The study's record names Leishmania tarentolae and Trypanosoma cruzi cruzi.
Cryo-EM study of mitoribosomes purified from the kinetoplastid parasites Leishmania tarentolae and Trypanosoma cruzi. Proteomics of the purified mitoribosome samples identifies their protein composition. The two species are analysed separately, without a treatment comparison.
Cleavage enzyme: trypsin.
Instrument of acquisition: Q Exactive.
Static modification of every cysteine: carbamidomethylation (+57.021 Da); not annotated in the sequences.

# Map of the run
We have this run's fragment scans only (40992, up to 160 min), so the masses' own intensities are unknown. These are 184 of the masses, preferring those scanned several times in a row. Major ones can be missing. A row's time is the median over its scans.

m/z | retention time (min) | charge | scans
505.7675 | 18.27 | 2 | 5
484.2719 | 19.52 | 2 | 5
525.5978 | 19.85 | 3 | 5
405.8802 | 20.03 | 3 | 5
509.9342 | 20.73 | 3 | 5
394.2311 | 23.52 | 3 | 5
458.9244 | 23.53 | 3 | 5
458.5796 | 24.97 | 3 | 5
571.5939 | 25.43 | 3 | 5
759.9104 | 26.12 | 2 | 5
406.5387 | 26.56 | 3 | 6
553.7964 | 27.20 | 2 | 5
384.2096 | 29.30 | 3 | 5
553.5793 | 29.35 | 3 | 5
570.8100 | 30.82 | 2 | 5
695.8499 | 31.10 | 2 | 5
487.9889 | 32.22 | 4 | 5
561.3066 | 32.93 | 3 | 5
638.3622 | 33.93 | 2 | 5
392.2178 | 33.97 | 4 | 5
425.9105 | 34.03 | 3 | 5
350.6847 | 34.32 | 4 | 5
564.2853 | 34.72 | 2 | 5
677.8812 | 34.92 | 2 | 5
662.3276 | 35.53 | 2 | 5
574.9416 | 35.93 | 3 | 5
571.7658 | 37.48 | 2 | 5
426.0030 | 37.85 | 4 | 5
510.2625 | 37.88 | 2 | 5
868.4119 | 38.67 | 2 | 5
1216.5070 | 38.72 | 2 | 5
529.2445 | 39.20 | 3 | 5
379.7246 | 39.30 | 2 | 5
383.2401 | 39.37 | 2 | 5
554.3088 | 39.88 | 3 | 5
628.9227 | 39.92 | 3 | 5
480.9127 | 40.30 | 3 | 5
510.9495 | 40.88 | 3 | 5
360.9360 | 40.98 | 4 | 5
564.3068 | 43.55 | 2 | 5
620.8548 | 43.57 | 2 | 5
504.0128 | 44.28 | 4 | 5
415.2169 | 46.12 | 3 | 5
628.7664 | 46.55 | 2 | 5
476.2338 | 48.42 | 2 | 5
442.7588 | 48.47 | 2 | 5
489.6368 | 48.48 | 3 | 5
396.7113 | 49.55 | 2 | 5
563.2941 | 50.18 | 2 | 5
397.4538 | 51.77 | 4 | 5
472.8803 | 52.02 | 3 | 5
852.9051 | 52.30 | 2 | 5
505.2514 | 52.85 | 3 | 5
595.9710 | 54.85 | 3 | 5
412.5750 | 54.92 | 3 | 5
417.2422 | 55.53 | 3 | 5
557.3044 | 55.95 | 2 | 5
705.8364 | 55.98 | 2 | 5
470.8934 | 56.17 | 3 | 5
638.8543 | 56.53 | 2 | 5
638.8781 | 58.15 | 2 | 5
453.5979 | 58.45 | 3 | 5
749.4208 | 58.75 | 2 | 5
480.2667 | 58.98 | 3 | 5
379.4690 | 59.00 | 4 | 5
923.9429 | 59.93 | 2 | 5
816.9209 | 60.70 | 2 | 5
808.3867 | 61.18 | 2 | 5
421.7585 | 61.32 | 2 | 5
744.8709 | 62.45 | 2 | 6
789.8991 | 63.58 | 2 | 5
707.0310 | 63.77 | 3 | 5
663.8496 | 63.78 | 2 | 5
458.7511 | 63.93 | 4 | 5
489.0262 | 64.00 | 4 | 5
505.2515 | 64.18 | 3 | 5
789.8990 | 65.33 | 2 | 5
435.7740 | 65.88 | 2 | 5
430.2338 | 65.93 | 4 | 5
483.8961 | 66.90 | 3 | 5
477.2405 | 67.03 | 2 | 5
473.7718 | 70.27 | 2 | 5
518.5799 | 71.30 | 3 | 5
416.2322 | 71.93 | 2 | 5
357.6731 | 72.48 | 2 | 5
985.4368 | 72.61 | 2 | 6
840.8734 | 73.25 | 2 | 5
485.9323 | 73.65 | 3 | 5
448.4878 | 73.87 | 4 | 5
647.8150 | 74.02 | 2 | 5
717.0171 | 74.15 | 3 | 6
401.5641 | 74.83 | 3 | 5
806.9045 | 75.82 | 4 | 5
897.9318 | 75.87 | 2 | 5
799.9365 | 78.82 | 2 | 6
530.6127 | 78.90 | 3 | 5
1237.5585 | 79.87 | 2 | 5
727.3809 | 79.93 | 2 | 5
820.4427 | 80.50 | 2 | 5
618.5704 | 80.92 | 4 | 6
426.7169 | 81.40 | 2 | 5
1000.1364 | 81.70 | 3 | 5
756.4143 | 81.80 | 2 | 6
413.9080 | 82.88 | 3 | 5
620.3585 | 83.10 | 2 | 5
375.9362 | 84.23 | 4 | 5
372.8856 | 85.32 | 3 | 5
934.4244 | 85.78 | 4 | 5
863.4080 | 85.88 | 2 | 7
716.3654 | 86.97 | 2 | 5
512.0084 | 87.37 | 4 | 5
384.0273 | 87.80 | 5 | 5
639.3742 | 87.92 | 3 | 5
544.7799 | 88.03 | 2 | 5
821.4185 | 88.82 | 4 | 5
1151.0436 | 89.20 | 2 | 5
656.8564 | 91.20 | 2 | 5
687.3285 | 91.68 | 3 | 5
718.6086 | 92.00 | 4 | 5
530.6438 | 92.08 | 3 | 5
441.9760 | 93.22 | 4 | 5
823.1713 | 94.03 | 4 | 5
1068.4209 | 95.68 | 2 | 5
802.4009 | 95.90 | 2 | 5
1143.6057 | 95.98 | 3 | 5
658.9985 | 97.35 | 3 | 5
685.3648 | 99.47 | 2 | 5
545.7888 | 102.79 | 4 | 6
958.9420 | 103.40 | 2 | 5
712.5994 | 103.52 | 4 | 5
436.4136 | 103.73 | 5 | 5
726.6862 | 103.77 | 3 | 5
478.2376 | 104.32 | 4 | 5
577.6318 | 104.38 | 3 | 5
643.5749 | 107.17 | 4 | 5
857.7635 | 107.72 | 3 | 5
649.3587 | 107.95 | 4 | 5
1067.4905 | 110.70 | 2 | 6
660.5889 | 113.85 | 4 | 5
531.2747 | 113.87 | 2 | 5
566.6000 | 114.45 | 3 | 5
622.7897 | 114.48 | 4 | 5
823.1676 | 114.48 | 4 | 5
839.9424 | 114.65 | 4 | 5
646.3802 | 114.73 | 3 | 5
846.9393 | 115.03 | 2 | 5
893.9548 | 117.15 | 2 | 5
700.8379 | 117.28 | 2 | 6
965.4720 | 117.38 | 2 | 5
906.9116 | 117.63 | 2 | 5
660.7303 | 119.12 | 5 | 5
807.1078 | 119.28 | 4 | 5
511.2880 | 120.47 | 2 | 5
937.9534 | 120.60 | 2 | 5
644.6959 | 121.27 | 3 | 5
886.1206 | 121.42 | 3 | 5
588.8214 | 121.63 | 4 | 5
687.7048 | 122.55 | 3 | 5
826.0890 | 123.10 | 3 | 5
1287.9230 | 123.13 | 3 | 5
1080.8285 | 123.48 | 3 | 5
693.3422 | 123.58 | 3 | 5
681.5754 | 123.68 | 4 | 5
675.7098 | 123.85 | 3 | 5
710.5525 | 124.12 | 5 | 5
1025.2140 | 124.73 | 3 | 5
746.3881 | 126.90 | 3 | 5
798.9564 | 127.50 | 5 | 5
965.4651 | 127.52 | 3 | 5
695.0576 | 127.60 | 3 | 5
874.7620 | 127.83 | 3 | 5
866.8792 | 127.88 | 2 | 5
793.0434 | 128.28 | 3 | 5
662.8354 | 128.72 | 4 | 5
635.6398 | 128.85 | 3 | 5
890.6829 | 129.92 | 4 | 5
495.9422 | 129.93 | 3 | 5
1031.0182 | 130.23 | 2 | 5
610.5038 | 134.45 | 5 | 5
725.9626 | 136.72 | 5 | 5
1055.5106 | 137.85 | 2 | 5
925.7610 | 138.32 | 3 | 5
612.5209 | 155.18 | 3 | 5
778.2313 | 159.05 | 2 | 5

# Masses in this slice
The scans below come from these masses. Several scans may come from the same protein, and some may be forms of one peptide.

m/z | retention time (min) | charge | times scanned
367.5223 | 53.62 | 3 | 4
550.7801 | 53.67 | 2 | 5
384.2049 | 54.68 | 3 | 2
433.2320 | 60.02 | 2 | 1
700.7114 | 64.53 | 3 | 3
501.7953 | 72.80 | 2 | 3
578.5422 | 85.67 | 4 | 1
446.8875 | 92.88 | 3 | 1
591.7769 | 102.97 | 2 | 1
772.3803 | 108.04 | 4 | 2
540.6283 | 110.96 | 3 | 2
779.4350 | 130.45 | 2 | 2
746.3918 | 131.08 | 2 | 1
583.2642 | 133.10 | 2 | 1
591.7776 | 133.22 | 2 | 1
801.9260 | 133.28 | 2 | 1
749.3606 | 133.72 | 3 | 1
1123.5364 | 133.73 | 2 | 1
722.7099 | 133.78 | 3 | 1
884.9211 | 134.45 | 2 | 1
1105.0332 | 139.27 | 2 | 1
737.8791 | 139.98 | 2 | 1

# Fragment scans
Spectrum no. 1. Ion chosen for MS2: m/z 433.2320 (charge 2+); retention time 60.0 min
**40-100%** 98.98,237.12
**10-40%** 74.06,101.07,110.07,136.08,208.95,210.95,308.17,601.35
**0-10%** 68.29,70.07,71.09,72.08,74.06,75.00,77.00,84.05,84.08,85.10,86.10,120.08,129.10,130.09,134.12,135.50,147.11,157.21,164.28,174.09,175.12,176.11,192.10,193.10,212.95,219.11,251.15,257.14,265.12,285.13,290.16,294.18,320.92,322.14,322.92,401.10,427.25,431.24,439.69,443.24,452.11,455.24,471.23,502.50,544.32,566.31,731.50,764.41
Fragment ions: 147.11 y1, 294.18 y2, 431.24 y3, 544.32 y4, 601.35 y5, 764.41 y6, 265.12 b2, 322.14 b3, 129.10 y1-H2O, 130.09 y1-NH3, 74.06 a1, 237.12 a2, 251.15 int. LH, 257.14 int. HF-CO, 285.13 int. HF, 308.17 int. GLH, 455.24 int. GLHF, 471.23 int. YGLH, 84.08 immonium K-NH3, 86.10 immonium L/I, 110.07 immonium H, 120.08 immonium F, 136.08 immonium Y
Assignment: TYGLHFK (confidence 99%)

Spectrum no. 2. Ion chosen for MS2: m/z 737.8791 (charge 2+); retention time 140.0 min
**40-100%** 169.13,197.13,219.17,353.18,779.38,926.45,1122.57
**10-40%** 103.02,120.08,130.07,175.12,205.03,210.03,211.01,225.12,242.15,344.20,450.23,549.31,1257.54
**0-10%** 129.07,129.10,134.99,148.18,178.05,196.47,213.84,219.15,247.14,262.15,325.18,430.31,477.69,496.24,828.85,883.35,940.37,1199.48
Fragment ions: 175.12 y1, 262.15 y2, 779.38 y6, 926.45 y7, 1122.57 y9, 225.12 b2, 353.18 b3, 450.23 b4, 549.31 b5, 197.13 a2, 325.18 a3, 219.15 int. VF-CO, 242.15 int. LQ, 247.14 int. VF, 344.20 int. PVF, 120.08 immonium F
Assignment: [-17.0265]-QLQPVFPWYASR (confidence 99%)

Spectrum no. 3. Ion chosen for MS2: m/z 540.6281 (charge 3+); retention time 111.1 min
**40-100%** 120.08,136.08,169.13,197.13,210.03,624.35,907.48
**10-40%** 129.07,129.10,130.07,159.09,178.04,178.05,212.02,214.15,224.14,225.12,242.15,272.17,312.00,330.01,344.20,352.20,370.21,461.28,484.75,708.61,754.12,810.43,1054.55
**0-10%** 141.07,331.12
Fragment ions: 461.28 y4, 624.35 y5, 810.43 y6, 907.48 y7, 1054.55 y8, 242.15 b2, 370.21 b3, 129.10 y1-H2O, 224.14 b2-H2O, 225.12 b2-NH3, 352.20 b3-H2O, 214.15 a2, 169.13 int. PV-CO, 197.13 int. PV, 344.20 int. PVF, 120.08 immonium F, 136.08 immonium Y, 159.09 immonium W
Assignment: QLQPVFPWYASRK (confidence 99%)

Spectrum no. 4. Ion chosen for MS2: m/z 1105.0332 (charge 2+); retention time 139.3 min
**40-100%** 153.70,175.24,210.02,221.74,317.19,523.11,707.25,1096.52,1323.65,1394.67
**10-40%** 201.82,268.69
Fragment ions: 317.19 y3, 1096.52 y10, 1323.65 y12, 1394.67 y13
Assignment: DVQNMNLANIETAISDYAAR (confidence 60%)

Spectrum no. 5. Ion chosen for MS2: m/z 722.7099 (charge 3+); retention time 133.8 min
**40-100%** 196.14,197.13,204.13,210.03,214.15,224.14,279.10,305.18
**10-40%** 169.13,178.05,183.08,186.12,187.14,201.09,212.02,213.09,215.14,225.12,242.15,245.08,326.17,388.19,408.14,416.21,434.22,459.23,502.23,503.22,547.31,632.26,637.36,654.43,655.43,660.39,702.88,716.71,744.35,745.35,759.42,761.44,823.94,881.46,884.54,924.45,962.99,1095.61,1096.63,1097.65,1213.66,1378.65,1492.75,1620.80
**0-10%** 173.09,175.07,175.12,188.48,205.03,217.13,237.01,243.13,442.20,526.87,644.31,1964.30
Fragment ions: 204.13 y2, 305.18 y3, 434.22 y4, 547.31 y5, 660.39 y6, 761.44 y7, 637.36 y11++, 702.88 y12++, 759.42 y13++, 823.94 y14++, 881.46 y15++, 962.99 y16++, 242.15 b2, 186.12 y2-H2O, 416.21 y4-H2O, 224.14 b2-H2O, 225.12 b2-NH3, 388.19 b3-NH3, 502.23 b4-H2O, 503.22 b4-NH3, 744.35 b6-H2O, 214.15 a2, 716.71 precursor-H2O+++, 187.14 int. LT-CO, 197.13 int. LT-H2O, 215.14 int. LT, 243.13 int. EL, 245.08 int. DE, 279.10 int. YD, 408.14 int. YDE
Assignment: QLYDELMDRQLTLIETGK (confidence 99%)

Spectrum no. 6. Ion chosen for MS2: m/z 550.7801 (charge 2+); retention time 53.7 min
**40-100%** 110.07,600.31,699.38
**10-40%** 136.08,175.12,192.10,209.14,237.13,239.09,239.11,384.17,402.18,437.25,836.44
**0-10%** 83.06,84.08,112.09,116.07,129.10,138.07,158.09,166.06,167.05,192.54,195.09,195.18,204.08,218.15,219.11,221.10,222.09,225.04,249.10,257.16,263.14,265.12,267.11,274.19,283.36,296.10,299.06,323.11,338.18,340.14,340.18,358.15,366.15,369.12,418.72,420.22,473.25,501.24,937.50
Fragment ions: 175.12 y1, 274.19 y2, 437.25 y3, 600.31 y4, 699.38 y5, 836.44 y6, 418.72 y6++, 937.50 y7, 265.12 b2, 402.18 b3, 501.24 b4, 158.09 y1-NH3, 257.16 y2-NH3, 420.22 y3-NH3, 384.17 b3-H2O, 473.25 a4, 209.14 int. HV-CO, 221.10 int. TH-H2O, 237.13 int. HV, 239.11 int. TH, 263.14 int. VY, 338.18 int. THV, 110.07 immonium H, 112.09 immonium R-NH3, 136.08 immonium Y
Assignment: YTHVYYVR (confidence 99%)

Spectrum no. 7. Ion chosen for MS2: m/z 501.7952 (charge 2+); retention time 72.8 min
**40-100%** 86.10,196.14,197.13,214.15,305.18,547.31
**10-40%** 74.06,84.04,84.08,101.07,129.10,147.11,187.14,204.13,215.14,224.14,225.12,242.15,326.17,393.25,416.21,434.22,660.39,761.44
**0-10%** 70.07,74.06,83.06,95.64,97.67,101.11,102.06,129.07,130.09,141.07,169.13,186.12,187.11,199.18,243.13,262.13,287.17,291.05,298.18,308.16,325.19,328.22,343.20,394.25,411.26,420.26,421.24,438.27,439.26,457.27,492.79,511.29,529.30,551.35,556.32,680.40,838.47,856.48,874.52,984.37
Against scan 5, the neutral mass is about 1163.53 Da lighter. Recurring here: scan 5's b2, y2, y3, y4, y5, y6 and y7.
Fragment ions: 147.11 y1, 204.13 y2, 305.18 y3, 434.22 y4, 547.31 y5, 660.39 y6, 761.44 y7, 874.52 y8, 242.15 b2, 343.20 b3, 856.48 b8, 129.10 y1-H2O, 130.09 y1-NH3, 186.12 y2-H2O, 187.11 y2-NH3, 287.17 y3-H2O, 416.21 y4-H2O, 529.30 y5-H2O, 224.14 b2-H2O, 225.12 b2-NH3, 325.19 b3-H2O, 326.17 b3-NH3, 438.27 b4-H2O, 439.26 b4-NH3, 551.35 b5-H2O, 680.40 b6-H2O, 838.47 b8-H2O, 101.07 a1, 214.15 a2, 492.79 precursor-H2O++, 187.14 int. LT-CO, 197.13 int. LT-H2O, 215.14 int. LT, 243.13 int. IE, 328.22 int. LTL, 457.27 int. TLIE, 74.06 immonium T, 84.04 immonium E-H2O, 84.08 immonium K-NH3, 86.10 immonium L/I, 101.11 immonium K, 102.06 immonium E
Assignment: QLTLIETGK (confidence 99%)

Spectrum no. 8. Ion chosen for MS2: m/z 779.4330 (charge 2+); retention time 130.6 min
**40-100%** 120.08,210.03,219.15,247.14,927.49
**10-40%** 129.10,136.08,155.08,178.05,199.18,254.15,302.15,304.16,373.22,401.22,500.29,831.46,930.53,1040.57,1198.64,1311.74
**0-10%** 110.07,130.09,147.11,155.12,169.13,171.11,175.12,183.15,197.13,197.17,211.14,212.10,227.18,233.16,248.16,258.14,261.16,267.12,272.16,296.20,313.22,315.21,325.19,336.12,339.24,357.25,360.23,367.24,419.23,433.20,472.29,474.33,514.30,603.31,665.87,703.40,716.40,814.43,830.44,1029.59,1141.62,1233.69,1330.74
Fragment ions: 175.12 y1, 304.16 y2, 433.20 y3, 603.31 y5, 716.40 y6, 830.44 y7, 927.49 y8, 1040.57 y9, 1141.62 y10, 1198.64 y11, 1311.74 y12, 247.14 b2, 360.23 b3, 500.29 b5-H2O, 219.15 a2, 171.11 int. LG, 183.15 int. LP-CO, 211.14 int. LP, 212.10 int. PN, 233.16 int. FL-CO, 254.15 int. LGT-H2O, 261.16 int. FL, 272.16 int. LGT, 325.19 int. LPN, 419.23 int. FLGT, 120.08 immonium F
Assignment: VFLGTLPNLAVEER (confidence 99%)
Further peaks fit a co-eluting peptide: IIPGFVVQGGDILTK, 2+, precursor 778.96. Ions: 147.11 y1, 227.18 b2, 248.16 y2, 474.33 y4, 703.40 y7, 831.46 y8, 930.53 y9, 1029.59 y10, 1233.69 y12, 1330.74 y13

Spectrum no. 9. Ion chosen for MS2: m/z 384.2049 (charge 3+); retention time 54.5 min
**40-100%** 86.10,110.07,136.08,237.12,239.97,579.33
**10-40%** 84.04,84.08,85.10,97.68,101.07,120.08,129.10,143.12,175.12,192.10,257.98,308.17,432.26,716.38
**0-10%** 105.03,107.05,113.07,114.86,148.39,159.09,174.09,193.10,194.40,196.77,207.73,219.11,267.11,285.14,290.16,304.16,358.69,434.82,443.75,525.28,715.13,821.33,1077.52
Compared with scan 1, the neutral mass is about 285.14 Da heavier. Shifted by that mass: that scan's y1 to 432.26 (y3 here), y2 to 579.33 (y4 here), y3 to 716.38 (y5 here).
Fragment ions: 175.12 y1, 304.16 y2, 432.26 y3, 579.33 y4, 716.38 y5, 358.69 y5++, 443.75 y7++, 525.28 y8++, 237.12 a2, 285.14 int. HF, 308.17 int. GLH, 84.04 immonium E-H2O, 84.08 immonium K-NH3, 86.10 immonium L/I, 110.07 immonium H, 120.08 immonium F, 136.08 immonium Y
Assignment: TYGLHFKER (confidence 99%)

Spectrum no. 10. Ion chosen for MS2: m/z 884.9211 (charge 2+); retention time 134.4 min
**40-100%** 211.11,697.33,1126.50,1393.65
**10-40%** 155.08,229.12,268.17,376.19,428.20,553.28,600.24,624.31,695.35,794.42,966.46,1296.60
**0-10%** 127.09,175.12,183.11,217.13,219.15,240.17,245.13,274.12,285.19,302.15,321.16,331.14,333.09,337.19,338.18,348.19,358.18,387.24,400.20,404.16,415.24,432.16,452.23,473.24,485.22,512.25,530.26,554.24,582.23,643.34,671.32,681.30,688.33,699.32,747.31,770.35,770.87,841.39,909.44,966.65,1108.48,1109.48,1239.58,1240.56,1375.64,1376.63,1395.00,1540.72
Fragment ions: 175.12 y1, 338.18 y2, 452.23 y3, 553.28 y4, 624.31 y5, 695.35 y6, 794.42 y7, 909.44 y8, 966.46 y9, 1126.50 y10, 1239.58 y11, 1296.60 y12, 1393.65 y13, 697.33 y13++, 1540.72 y14, 770.87 y14++, 229.12 b2, 376.19 b3, 473.24 b4, 530.26 b5, 643.34 b6, 321.16 y2-NH3, 1108.48 y10-H2O, 1109.48 y10-NH3, 1375.64 y13-H2O, 1376.63 y13-NH3, 688.33 y13-H2O++, 211.11 b2-H2O, 358.18 b3-H2O, 512.25 b5-H2O, 348.19 a3, 127.09 int. PG-CO, 155.08 int. PG, 217.13 int. FP-CO, 245.13 int. FP, 268.17 int. PGL, 274.12 int. LC, 302.15 int. FPG, 331.14 int. GLC, 333.09 int. CGD, 415.24 int. FPGL, 428.20 int. PGLC, 432.16 int. CGDV, 485.22 int. PGLCG, 600.24 int. PGLCGD
Assignment: [+42.0106]-SVFPGLCGDVAATNYR (confidence 99%)

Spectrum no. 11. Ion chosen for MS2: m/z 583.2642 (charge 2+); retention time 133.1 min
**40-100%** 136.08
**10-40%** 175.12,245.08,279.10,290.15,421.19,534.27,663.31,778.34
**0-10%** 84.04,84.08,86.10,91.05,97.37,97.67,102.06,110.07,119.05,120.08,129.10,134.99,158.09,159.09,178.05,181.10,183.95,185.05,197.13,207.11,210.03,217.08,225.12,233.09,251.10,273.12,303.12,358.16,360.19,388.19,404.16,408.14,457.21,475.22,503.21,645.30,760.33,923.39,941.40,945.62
Fragment ions: 175.12 y1, 290.15 y2, 421.19 y3, 534.27 y4, 663.31 y5, 778.34 y6, 941.40 y7, 225.12 b2, 388.19 b3, 503.21 b4, 158.09 y1-NH3, 273.12 y2-NH3, 404.16 y3-NH3, 645.30 y5-H2O, 760.33 y6-H2O, 923.39 y7-H2O, 207.11 b2-H2O, 84.04 a1, 197.13 a2, 360.19 a3, 475.22 a4, 217.08 int. DE-CO, 245.08 int. DE, 251.10 int. YD-CO, 279.10 int. YD, 358.16 int. DEL, 408.14 int. YDE, 86.10 immonium L/I, 102.06 immonium E, 136.08 immonium Y
Assignment: [-17.0265]-QLYDELMDR (confidence 99%)

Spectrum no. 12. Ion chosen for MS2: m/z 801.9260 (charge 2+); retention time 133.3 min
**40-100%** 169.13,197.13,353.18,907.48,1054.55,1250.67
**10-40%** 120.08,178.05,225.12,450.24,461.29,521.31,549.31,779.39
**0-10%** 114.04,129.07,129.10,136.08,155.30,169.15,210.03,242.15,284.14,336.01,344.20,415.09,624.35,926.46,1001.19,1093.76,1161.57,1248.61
Compared with scan 3, the neutral mass is about 17.03 Da lighter. Shared peaks include scan 3's y4, y5, y7 and y8. Shifted by that mass: scan 3's b2 to 225.12, b3 to 353.18.
Fragment ions: 461.29 y4, 624.35 y5, 907.48 y7, 1054.55 y8, 1250.67 y10, 225.12 b2, 353.18 b3, 450.24 b4, 549.31 b5, 129.10 y1-H2O, 197.13 a2, 521.31 a5, 242.15 int. LQ, 284.14 int. PW, 344.20 int. PVF, 120.08 immonium F, 136.08 immonium Y
Assignment: [-17.0265]-QLQPVFPWYASRK (confidence 99%)

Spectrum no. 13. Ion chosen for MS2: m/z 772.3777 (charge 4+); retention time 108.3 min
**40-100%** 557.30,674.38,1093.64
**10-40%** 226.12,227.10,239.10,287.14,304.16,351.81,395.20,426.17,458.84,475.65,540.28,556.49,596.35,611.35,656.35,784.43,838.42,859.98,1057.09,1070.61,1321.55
Fragment ions: -
Assignment: unidentified

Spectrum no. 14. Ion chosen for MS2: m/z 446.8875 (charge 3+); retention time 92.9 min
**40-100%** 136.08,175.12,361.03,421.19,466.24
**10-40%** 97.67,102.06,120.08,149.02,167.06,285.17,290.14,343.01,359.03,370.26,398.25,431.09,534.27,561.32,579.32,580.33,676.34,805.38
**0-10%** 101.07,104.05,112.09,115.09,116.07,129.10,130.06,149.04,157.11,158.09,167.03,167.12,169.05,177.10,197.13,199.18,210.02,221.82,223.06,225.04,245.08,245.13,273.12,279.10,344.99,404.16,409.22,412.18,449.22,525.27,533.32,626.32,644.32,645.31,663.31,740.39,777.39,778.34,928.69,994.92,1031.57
Compared with scan 11, this peptide measures about 173.13 Da heavier. The peaks in common include scan 11's y1, y2, y3, y4, y5 and y6. Moved by the same mass: that scan's b2 to 398.25 (b3 here), b3 to 561.32 (b4 here), b4 to 676.34 (b5 here).
Fragment ions: 175.12 y1, 290.14 y2, 421.19 y3, 534.27 y4, 663.31 y5, 778.34 y6, 285.17 b2, 398.25 b3, 561.32 b4, 676.34 b5, 805.38 b6, 157.11 y1-H2O, 158.09 y1-NH3, 273.12 y2-NH3, 404.16 y3-NH3, 370.26 a3, 533.32 a4, 777.39 a6, 245.08 int. DE, 279.10 int. YD, 101.07 immonium Q, 102.06 immonium E, 104.05 immonium M, 112.09 immonium R-NH3, 136.08 immonium Y
Assignment: RQLYDELMDR (confidence 99%)
Further peaks fit a co-eluting peptide: EGKDITLIGFSR, 3+, precursor 445.91. Ions: 409.22 y3, 466.24 y4, 579.32 y5, 644.32 b6

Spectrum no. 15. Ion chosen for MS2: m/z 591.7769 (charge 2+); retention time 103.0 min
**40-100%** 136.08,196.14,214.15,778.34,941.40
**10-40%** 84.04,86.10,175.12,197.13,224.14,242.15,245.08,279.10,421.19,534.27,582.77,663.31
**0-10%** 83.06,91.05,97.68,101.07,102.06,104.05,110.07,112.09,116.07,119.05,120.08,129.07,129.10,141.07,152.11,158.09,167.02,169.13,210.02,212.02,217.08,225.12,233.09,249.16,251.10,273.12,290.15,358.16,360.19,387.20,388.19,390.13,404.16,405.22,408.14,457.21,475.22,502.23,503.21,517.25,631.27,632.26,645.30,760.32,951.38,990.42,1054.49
Compared with scan 11, the neutral mass is about 17.03 Da heavier. The peaks in common include scan 11's y1, y2, y3, y4, y5, y6 and y7. Moved by the same mass: scan 11's b2 to 242.15, b3 to 405.22.
Fragment ions: 175.12 y1, 290.15 y2, 421.19 y3, 534.27 y4, 663.31 y5, 778.34 y6, 941.40 y7, 1054.49 y8, 242.15 b2, 405.22 b3, 158.09 y1-NH3, 273.12 y2-NH3, 404.16 y3-NH3, 517.25 y4-NH3, 645.30 y5-H2O, 760.32 y6-H2O, 224.14 b2-H2O, 225.12 b2-NH3, 387.20 b3-H2O, 388.19 b3-NH3, 502.23 b4-H2O, 503.21 b4-NH3, 631.27 b5-H2O, 632.26 b5-NH3, 990.42 b8-H2O, 101.07 a1, 214.15 a2, 582.77 precursor-H2O++, 217.08 int. DE-CO, 245.08 int. DE, 251.10 int. YD-CO, 279.10 int. YD, 358.16 int. DEL, 390.13 int. YDE-H2O, 408.14 int. YDE, 84.04 immonium E-H2O, 86.10 immonium L/I, 102.06 immonium E, 104.05 immonium M, 112.09 immonium R-NH3, 136.08 immonium Y
Assignment: QLYDELMDR (confidence 99%)

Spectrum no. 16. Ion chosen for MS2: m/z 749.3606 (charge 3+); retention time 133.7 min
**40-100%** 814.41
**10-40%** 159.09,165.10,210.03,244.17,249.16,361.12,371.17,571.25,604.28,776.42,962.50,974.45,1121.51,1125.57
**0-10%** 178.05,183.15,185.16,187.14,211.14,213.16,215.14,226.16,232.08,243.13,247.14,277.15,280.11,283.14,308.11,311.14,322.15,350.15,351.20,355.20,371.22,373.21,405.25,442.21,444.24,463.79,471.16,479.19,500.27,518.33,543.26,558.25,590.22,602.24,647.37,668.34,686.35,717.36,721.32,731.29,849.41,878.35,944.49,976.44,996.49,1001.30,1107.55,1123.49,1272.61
Fragment ions: 244.17 y2, 373.21 y3, 444.24 y4, 604.28 y5, 717.36 y6, 814.41 y7, 974.45 y8, 1121.51 y9, 277.15 b2, 405.25 b3, 518.33 b4, 647.37 b5, 776.42 b6, 962.50 b7, 1125.57 b8, 1272.61 b9, 226.16 y2-H2O, 355.20 y3-H2O, 944.49 b7-H2O, 1107.55 b8-H2O, 249.16 a2, 183.15 int. PL-CO, 211.14 int. PL, 215.14 int. LE-CO, 232.08 int. CA, 243.13 int. LE, 280.11 int. FC-CO, 283.14 int. YF-CO, 308.11 int. FC, 311.14 int. YF, 322.15 int. WY-CO, 350.15 int. WY, 361.12 int. CAE, 371.17 int. CPL, 442.21 int. PLCA, 500.27 int. KLEE, 558.25 int. LEEW, 571.25 int. PLCAE, 159.09 immonium W
Assignment: YLKLEEWYFCPLCAEPK (confidence 99%)

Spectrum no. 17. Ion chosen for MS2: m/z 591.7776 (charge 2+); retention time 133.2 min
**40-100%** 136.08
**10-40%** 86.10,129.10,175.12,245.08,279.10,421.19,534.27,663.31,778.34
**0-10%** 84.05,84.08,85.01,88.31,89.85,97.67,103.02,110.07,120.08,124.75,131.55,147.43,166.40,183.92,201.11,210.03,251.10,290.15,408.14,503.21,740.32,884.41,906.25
Same precursor as scan 15, but 30 min later. Recurring here: scan 15's y1, y2, y3, y4, y5 and y6.
Fragment ions: 175.12 y1, 290.15 y2, 421.19 y3, 534.27 y4, 663.31 y5, 778.34 y6, 503.21 b4-NH3, 245.08 int. DE, 251.10 int. YD-CO, 279.10 int. YD, 408.14 int. YDE, 84.05 immonium E-H2O, 86.10 immonium L/I, 136.08 immonium Y
Assignment: QLYDELMDR (confidence 99%)

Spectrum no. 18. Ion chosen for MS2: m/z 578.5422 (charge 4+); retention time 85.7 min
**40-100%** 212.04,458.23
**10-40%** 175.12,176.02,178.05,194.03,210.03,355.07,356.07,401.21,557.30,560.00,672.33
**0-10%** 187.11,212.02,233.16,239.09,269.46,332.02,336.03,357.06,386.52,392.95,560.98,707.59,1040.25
Fragment ions: -
Assignment: unidentified

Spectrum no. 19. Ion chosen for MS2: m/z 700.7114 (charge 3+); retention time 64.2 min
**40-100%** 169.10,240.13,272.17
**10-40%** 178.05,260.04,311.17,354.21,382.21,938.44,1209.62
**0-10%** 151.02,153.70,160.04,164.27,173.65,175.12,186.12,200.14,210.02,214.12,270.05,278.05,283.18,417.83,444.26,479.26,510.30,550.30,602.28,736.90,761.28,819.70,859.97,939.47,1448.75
Fragment ions: 175.12 y1, 272.17 y2, 602.28 y6, 1209.62 y12, 859.97 y18++, 240.13 b3, 311.17 b4, 382.21 b5, 479.26 b6, 550.30 b7, 283.18 a4, 354.21 a5, 169.10 int. AP, 186.12 int. VN-CO, 200.14 int. AK, 214.12 int. VN, 510.30 int. PAAAAK
Assignment: AAPAAPAAAAKPPVNTVAGSDPR (confidence 90%)

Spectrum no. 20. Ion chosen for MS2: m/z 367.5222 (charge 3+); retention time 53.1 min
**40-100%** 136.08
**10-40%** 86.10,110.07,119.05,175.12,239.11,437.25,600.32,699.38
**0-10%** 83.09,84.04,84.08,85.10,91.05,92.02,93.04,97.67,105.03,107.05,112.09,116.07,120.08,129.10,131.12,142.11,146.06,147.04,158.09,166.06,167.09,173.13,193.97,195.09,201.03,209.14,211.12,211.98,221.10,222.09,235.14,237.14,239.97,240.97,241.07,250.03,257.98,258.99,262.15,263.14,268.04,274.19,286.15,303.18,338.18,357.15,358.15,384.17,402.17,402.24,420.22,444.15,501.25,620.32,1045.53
Same neutral mass as scan 6, in a different charge state. Shared peaks include that scan's b3, b4, y1, y2, y3, y4 and y5.
Fragment ions: 175.12 y1, 274.19 y2, 437.25 y3, 600.32 y4, 699.38 y5, 402.17 b3, 501.25 b4, 158.09 y1-NH3, 420.22 y3-NH3, 384.17 b3-H2O, 209.14 int. HV-CO, 211.12 int. TH-CO, 221.10 int. TH-H2O, 235.14 int. VY-CO, 237.14 int. HV, 239.11 int. TH, 263.14 int. VY, 338.18 int. THV, 110.07 immonium H, 112.09 immonium R-NH3, 136.08 immonium Y
Assignment: YTHVYYVR (confidence 99%)

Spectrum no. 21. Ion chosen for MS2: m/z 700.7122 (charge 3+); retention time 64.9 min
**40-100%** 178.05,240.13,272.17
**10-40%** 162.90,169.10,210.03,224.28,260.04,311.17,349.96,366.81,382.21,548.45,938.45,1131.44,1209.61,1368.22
Same precursor as scan 19. Shared peaks include scan 19's b3, b4, b5, y2 and y12.
Fragment ions: 272.17 y2, 1209.61 y12, 240.13 b3, 311.17 b4, 382.21 b5, 169.10 int. AP
Assignment: AAPAAPAAAAKPPVNTVAGSDPR (confidence 60%)

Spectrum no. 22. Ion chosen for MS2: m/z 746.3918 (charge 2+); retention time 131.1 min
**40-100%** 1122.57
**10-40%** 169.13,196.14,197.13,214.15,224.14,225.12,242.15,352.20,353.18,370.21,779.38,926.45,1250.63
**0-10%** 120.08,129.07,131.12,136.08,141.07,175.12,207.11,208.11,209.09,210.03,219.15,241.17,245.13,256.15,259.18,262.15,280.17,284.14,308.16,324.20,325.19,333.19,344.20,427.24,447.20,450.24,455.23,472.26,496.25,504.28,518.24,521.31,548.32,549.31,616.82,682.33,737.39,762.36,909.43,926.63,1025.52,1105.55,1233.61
Relative to scan 2, the neutral mass is about 17.03 Da heavier. The peaks in common include scan 2's y1, y2, y6, y7 and y9. Moved by the same mass: that scan's b2 to 242.15, b3 to 370.21.
Fragment ions: 175.12 y1, 262.15 y2, 333.19 y3, 496.25 y4, 682.33 y5, 779.38 y6, 926.45 y7, 1025.52 y8, 1122.57 y9, 1250.63 y10, 242.15 b2, 370.21 b3, 245.13 y2-NH3, 762.36 y6-NH3, 909.43 y7-NH3, 1105.55 y9-NH3, 1233.61 y10-NH3, 616.82 y10-H2O++, 224.14 b2-H2O, 225.12 b2-NH3, 352.20 b3-H2O, 353.18 b3-NH3, 450.24 b4-NH3, 548.32 b5-H2O, 549.31 b5-NH3, 214.15 a2, 737.39 precursor-H2O++, 169.13 int. PV-CO, 197.13 int. PV, 256.15 int. PW-CO, 284.14 int. PW, 325.19 int. QPV, 344.20 int. PVF, 447.20 int. PWY, 518.24 int. PWYA, 120.08 immonium F, 136.08 immonium Y
Assignment: QLQPVFPWYASR (confidence 99%)

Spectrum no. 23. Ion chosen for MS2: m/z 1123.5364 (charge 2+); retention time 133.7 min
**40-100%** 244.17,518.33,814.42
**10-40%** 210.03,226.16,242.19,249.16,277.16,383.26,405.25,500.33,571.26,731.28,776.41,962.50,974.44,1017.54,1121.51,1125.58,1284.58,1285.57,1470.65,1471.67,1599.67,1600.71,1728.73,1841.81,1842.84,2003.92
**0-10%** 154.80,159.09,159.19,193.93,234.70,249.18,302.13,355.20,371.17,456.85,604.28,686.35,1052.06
Same neutral mass as scan 16, in a different charge state and at about the same time. Shared peaks include scan 16's b6, b7, b8, y2, y5, y7, y8 and y9.
Fragment ions: 244.17 y2, 604.28 y5, 814.42 y7, 974.44 y8, 1121.51 y9, 1284.58 y10, 1470.65 y11, 1599.67 y12, 1728.73 y13, 1841.81 y14, 277.16 b2, 405.25 b3, 518.33 b4, 776.41 b6, 962.50 b7, 1125.58 b8, 226.16 y2-H2O, 355.20 y3-H2O, 500.33 b4-H2O, 249.16 a2, 242.19 int. LK, 371.17 int. CPL, 571.26 int. PLCAE, 159.09 immonium W
Assignment: YLKLEEWYFCPLCAEPK (confidence 99%)

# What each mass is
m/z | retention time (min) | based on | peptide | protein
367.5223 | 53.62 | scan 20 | YTHVYYVR | Uncharacterized protein (A0A640KMF6)
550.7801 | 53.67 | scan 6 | YTHVYYVR | Uncharacterized protein (A0A640KMF6)
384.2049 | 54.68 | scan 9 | TYGLHFKER | Uncharacterized protein (A0A640KXP7)
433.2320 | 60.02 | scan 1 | TYGLHFK | Uncharacterized protein (A0A640KXP7)
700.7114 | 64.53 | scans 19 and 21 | AAPAAPAAAAKPPVNTVAGSDPR | Dihydrolipoamide acetyltransferase component of pyruvate dehydrogenase complex (A0A640KLE9)
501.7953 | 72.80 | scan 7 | QLTLIETGK | Uncharacterized protein (A0A640KMF6)
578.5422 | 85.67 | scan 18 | unknown | -
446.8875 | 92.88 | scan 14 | RQLYDELMDR | Uncharacterized protein (A0A640KMF6)
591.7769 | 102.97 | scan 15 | QLYDELMDR | Uncharacterized protein (A0A640KMF6)
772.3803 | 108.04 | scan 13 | unknown | -
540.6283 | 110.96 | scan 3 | QLQPVFPWYASRK | Uncharacterized protein (A0A640KMF6)
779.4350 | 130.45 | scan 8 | VFLGTLPNLAVEER | Uncharacterized protein (A0A640KMF6)
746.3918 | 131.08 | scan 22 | QLQPVFPWYASR | Uncharacterized protein (A0A640KMF6)
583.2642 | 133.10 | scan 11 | [-17.0265]-QLYDELMDR | Uncharacterized protein (A0A640KMF6)
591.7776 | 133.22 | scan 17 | QLYDELMDR | Uncharacterized protein (A0A640KMF6)
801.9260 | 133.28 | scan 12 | [-17.0265]-QLQPVFPWYASRK | Uncharacterized protein (A0A640KMF6)
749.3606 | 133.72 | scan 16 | YLKLEEWYFCPLCAEPK | Uncharacterized protein (A0A640KXP7)
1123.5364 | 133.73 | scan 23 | YLKLEEWYFCPLCAEPK | Uncharacterized protein (A0A640KXP7)
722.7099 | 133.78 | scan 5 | QLYDELMDRQLTLIETGK | Uncharacterized protein (A0A640KMF6)
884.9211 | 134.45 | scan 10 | [+42.0106]-SVFPGLCGDVAATNYR | Uncharacterized protein (A0A640KMF6)
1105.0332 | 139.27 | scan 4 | DVQNMNLANIETAISDYAAR (uncertain) | Dihydrolipoamide acetyltransferase component of pyruvate dehydrogenase complex (A0A640KLE9), if the peptide is right
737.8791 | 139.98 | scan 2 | [-17.0265]-QLQPVFPWYASR | Uncharacterized protein (A0A640KMF6)

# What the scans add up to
- Scans 1, 9, 16 and 23: 3 peptides of Uncharacterized protein (LtaPh_3421600, A0A640KXP7). These scans cover residues 42-67 of its 83 residues.
- Scans 2, 3, 5, 6, 7, 8, 10, 11, 12, 14, 15, 17, 20 and 22: 9 peptides of Uncharacterized protein (LtaPh_3028900, A0A640KMF6). These scans cover residues 2-31, 35-47 and 72-98 of its 457 residues.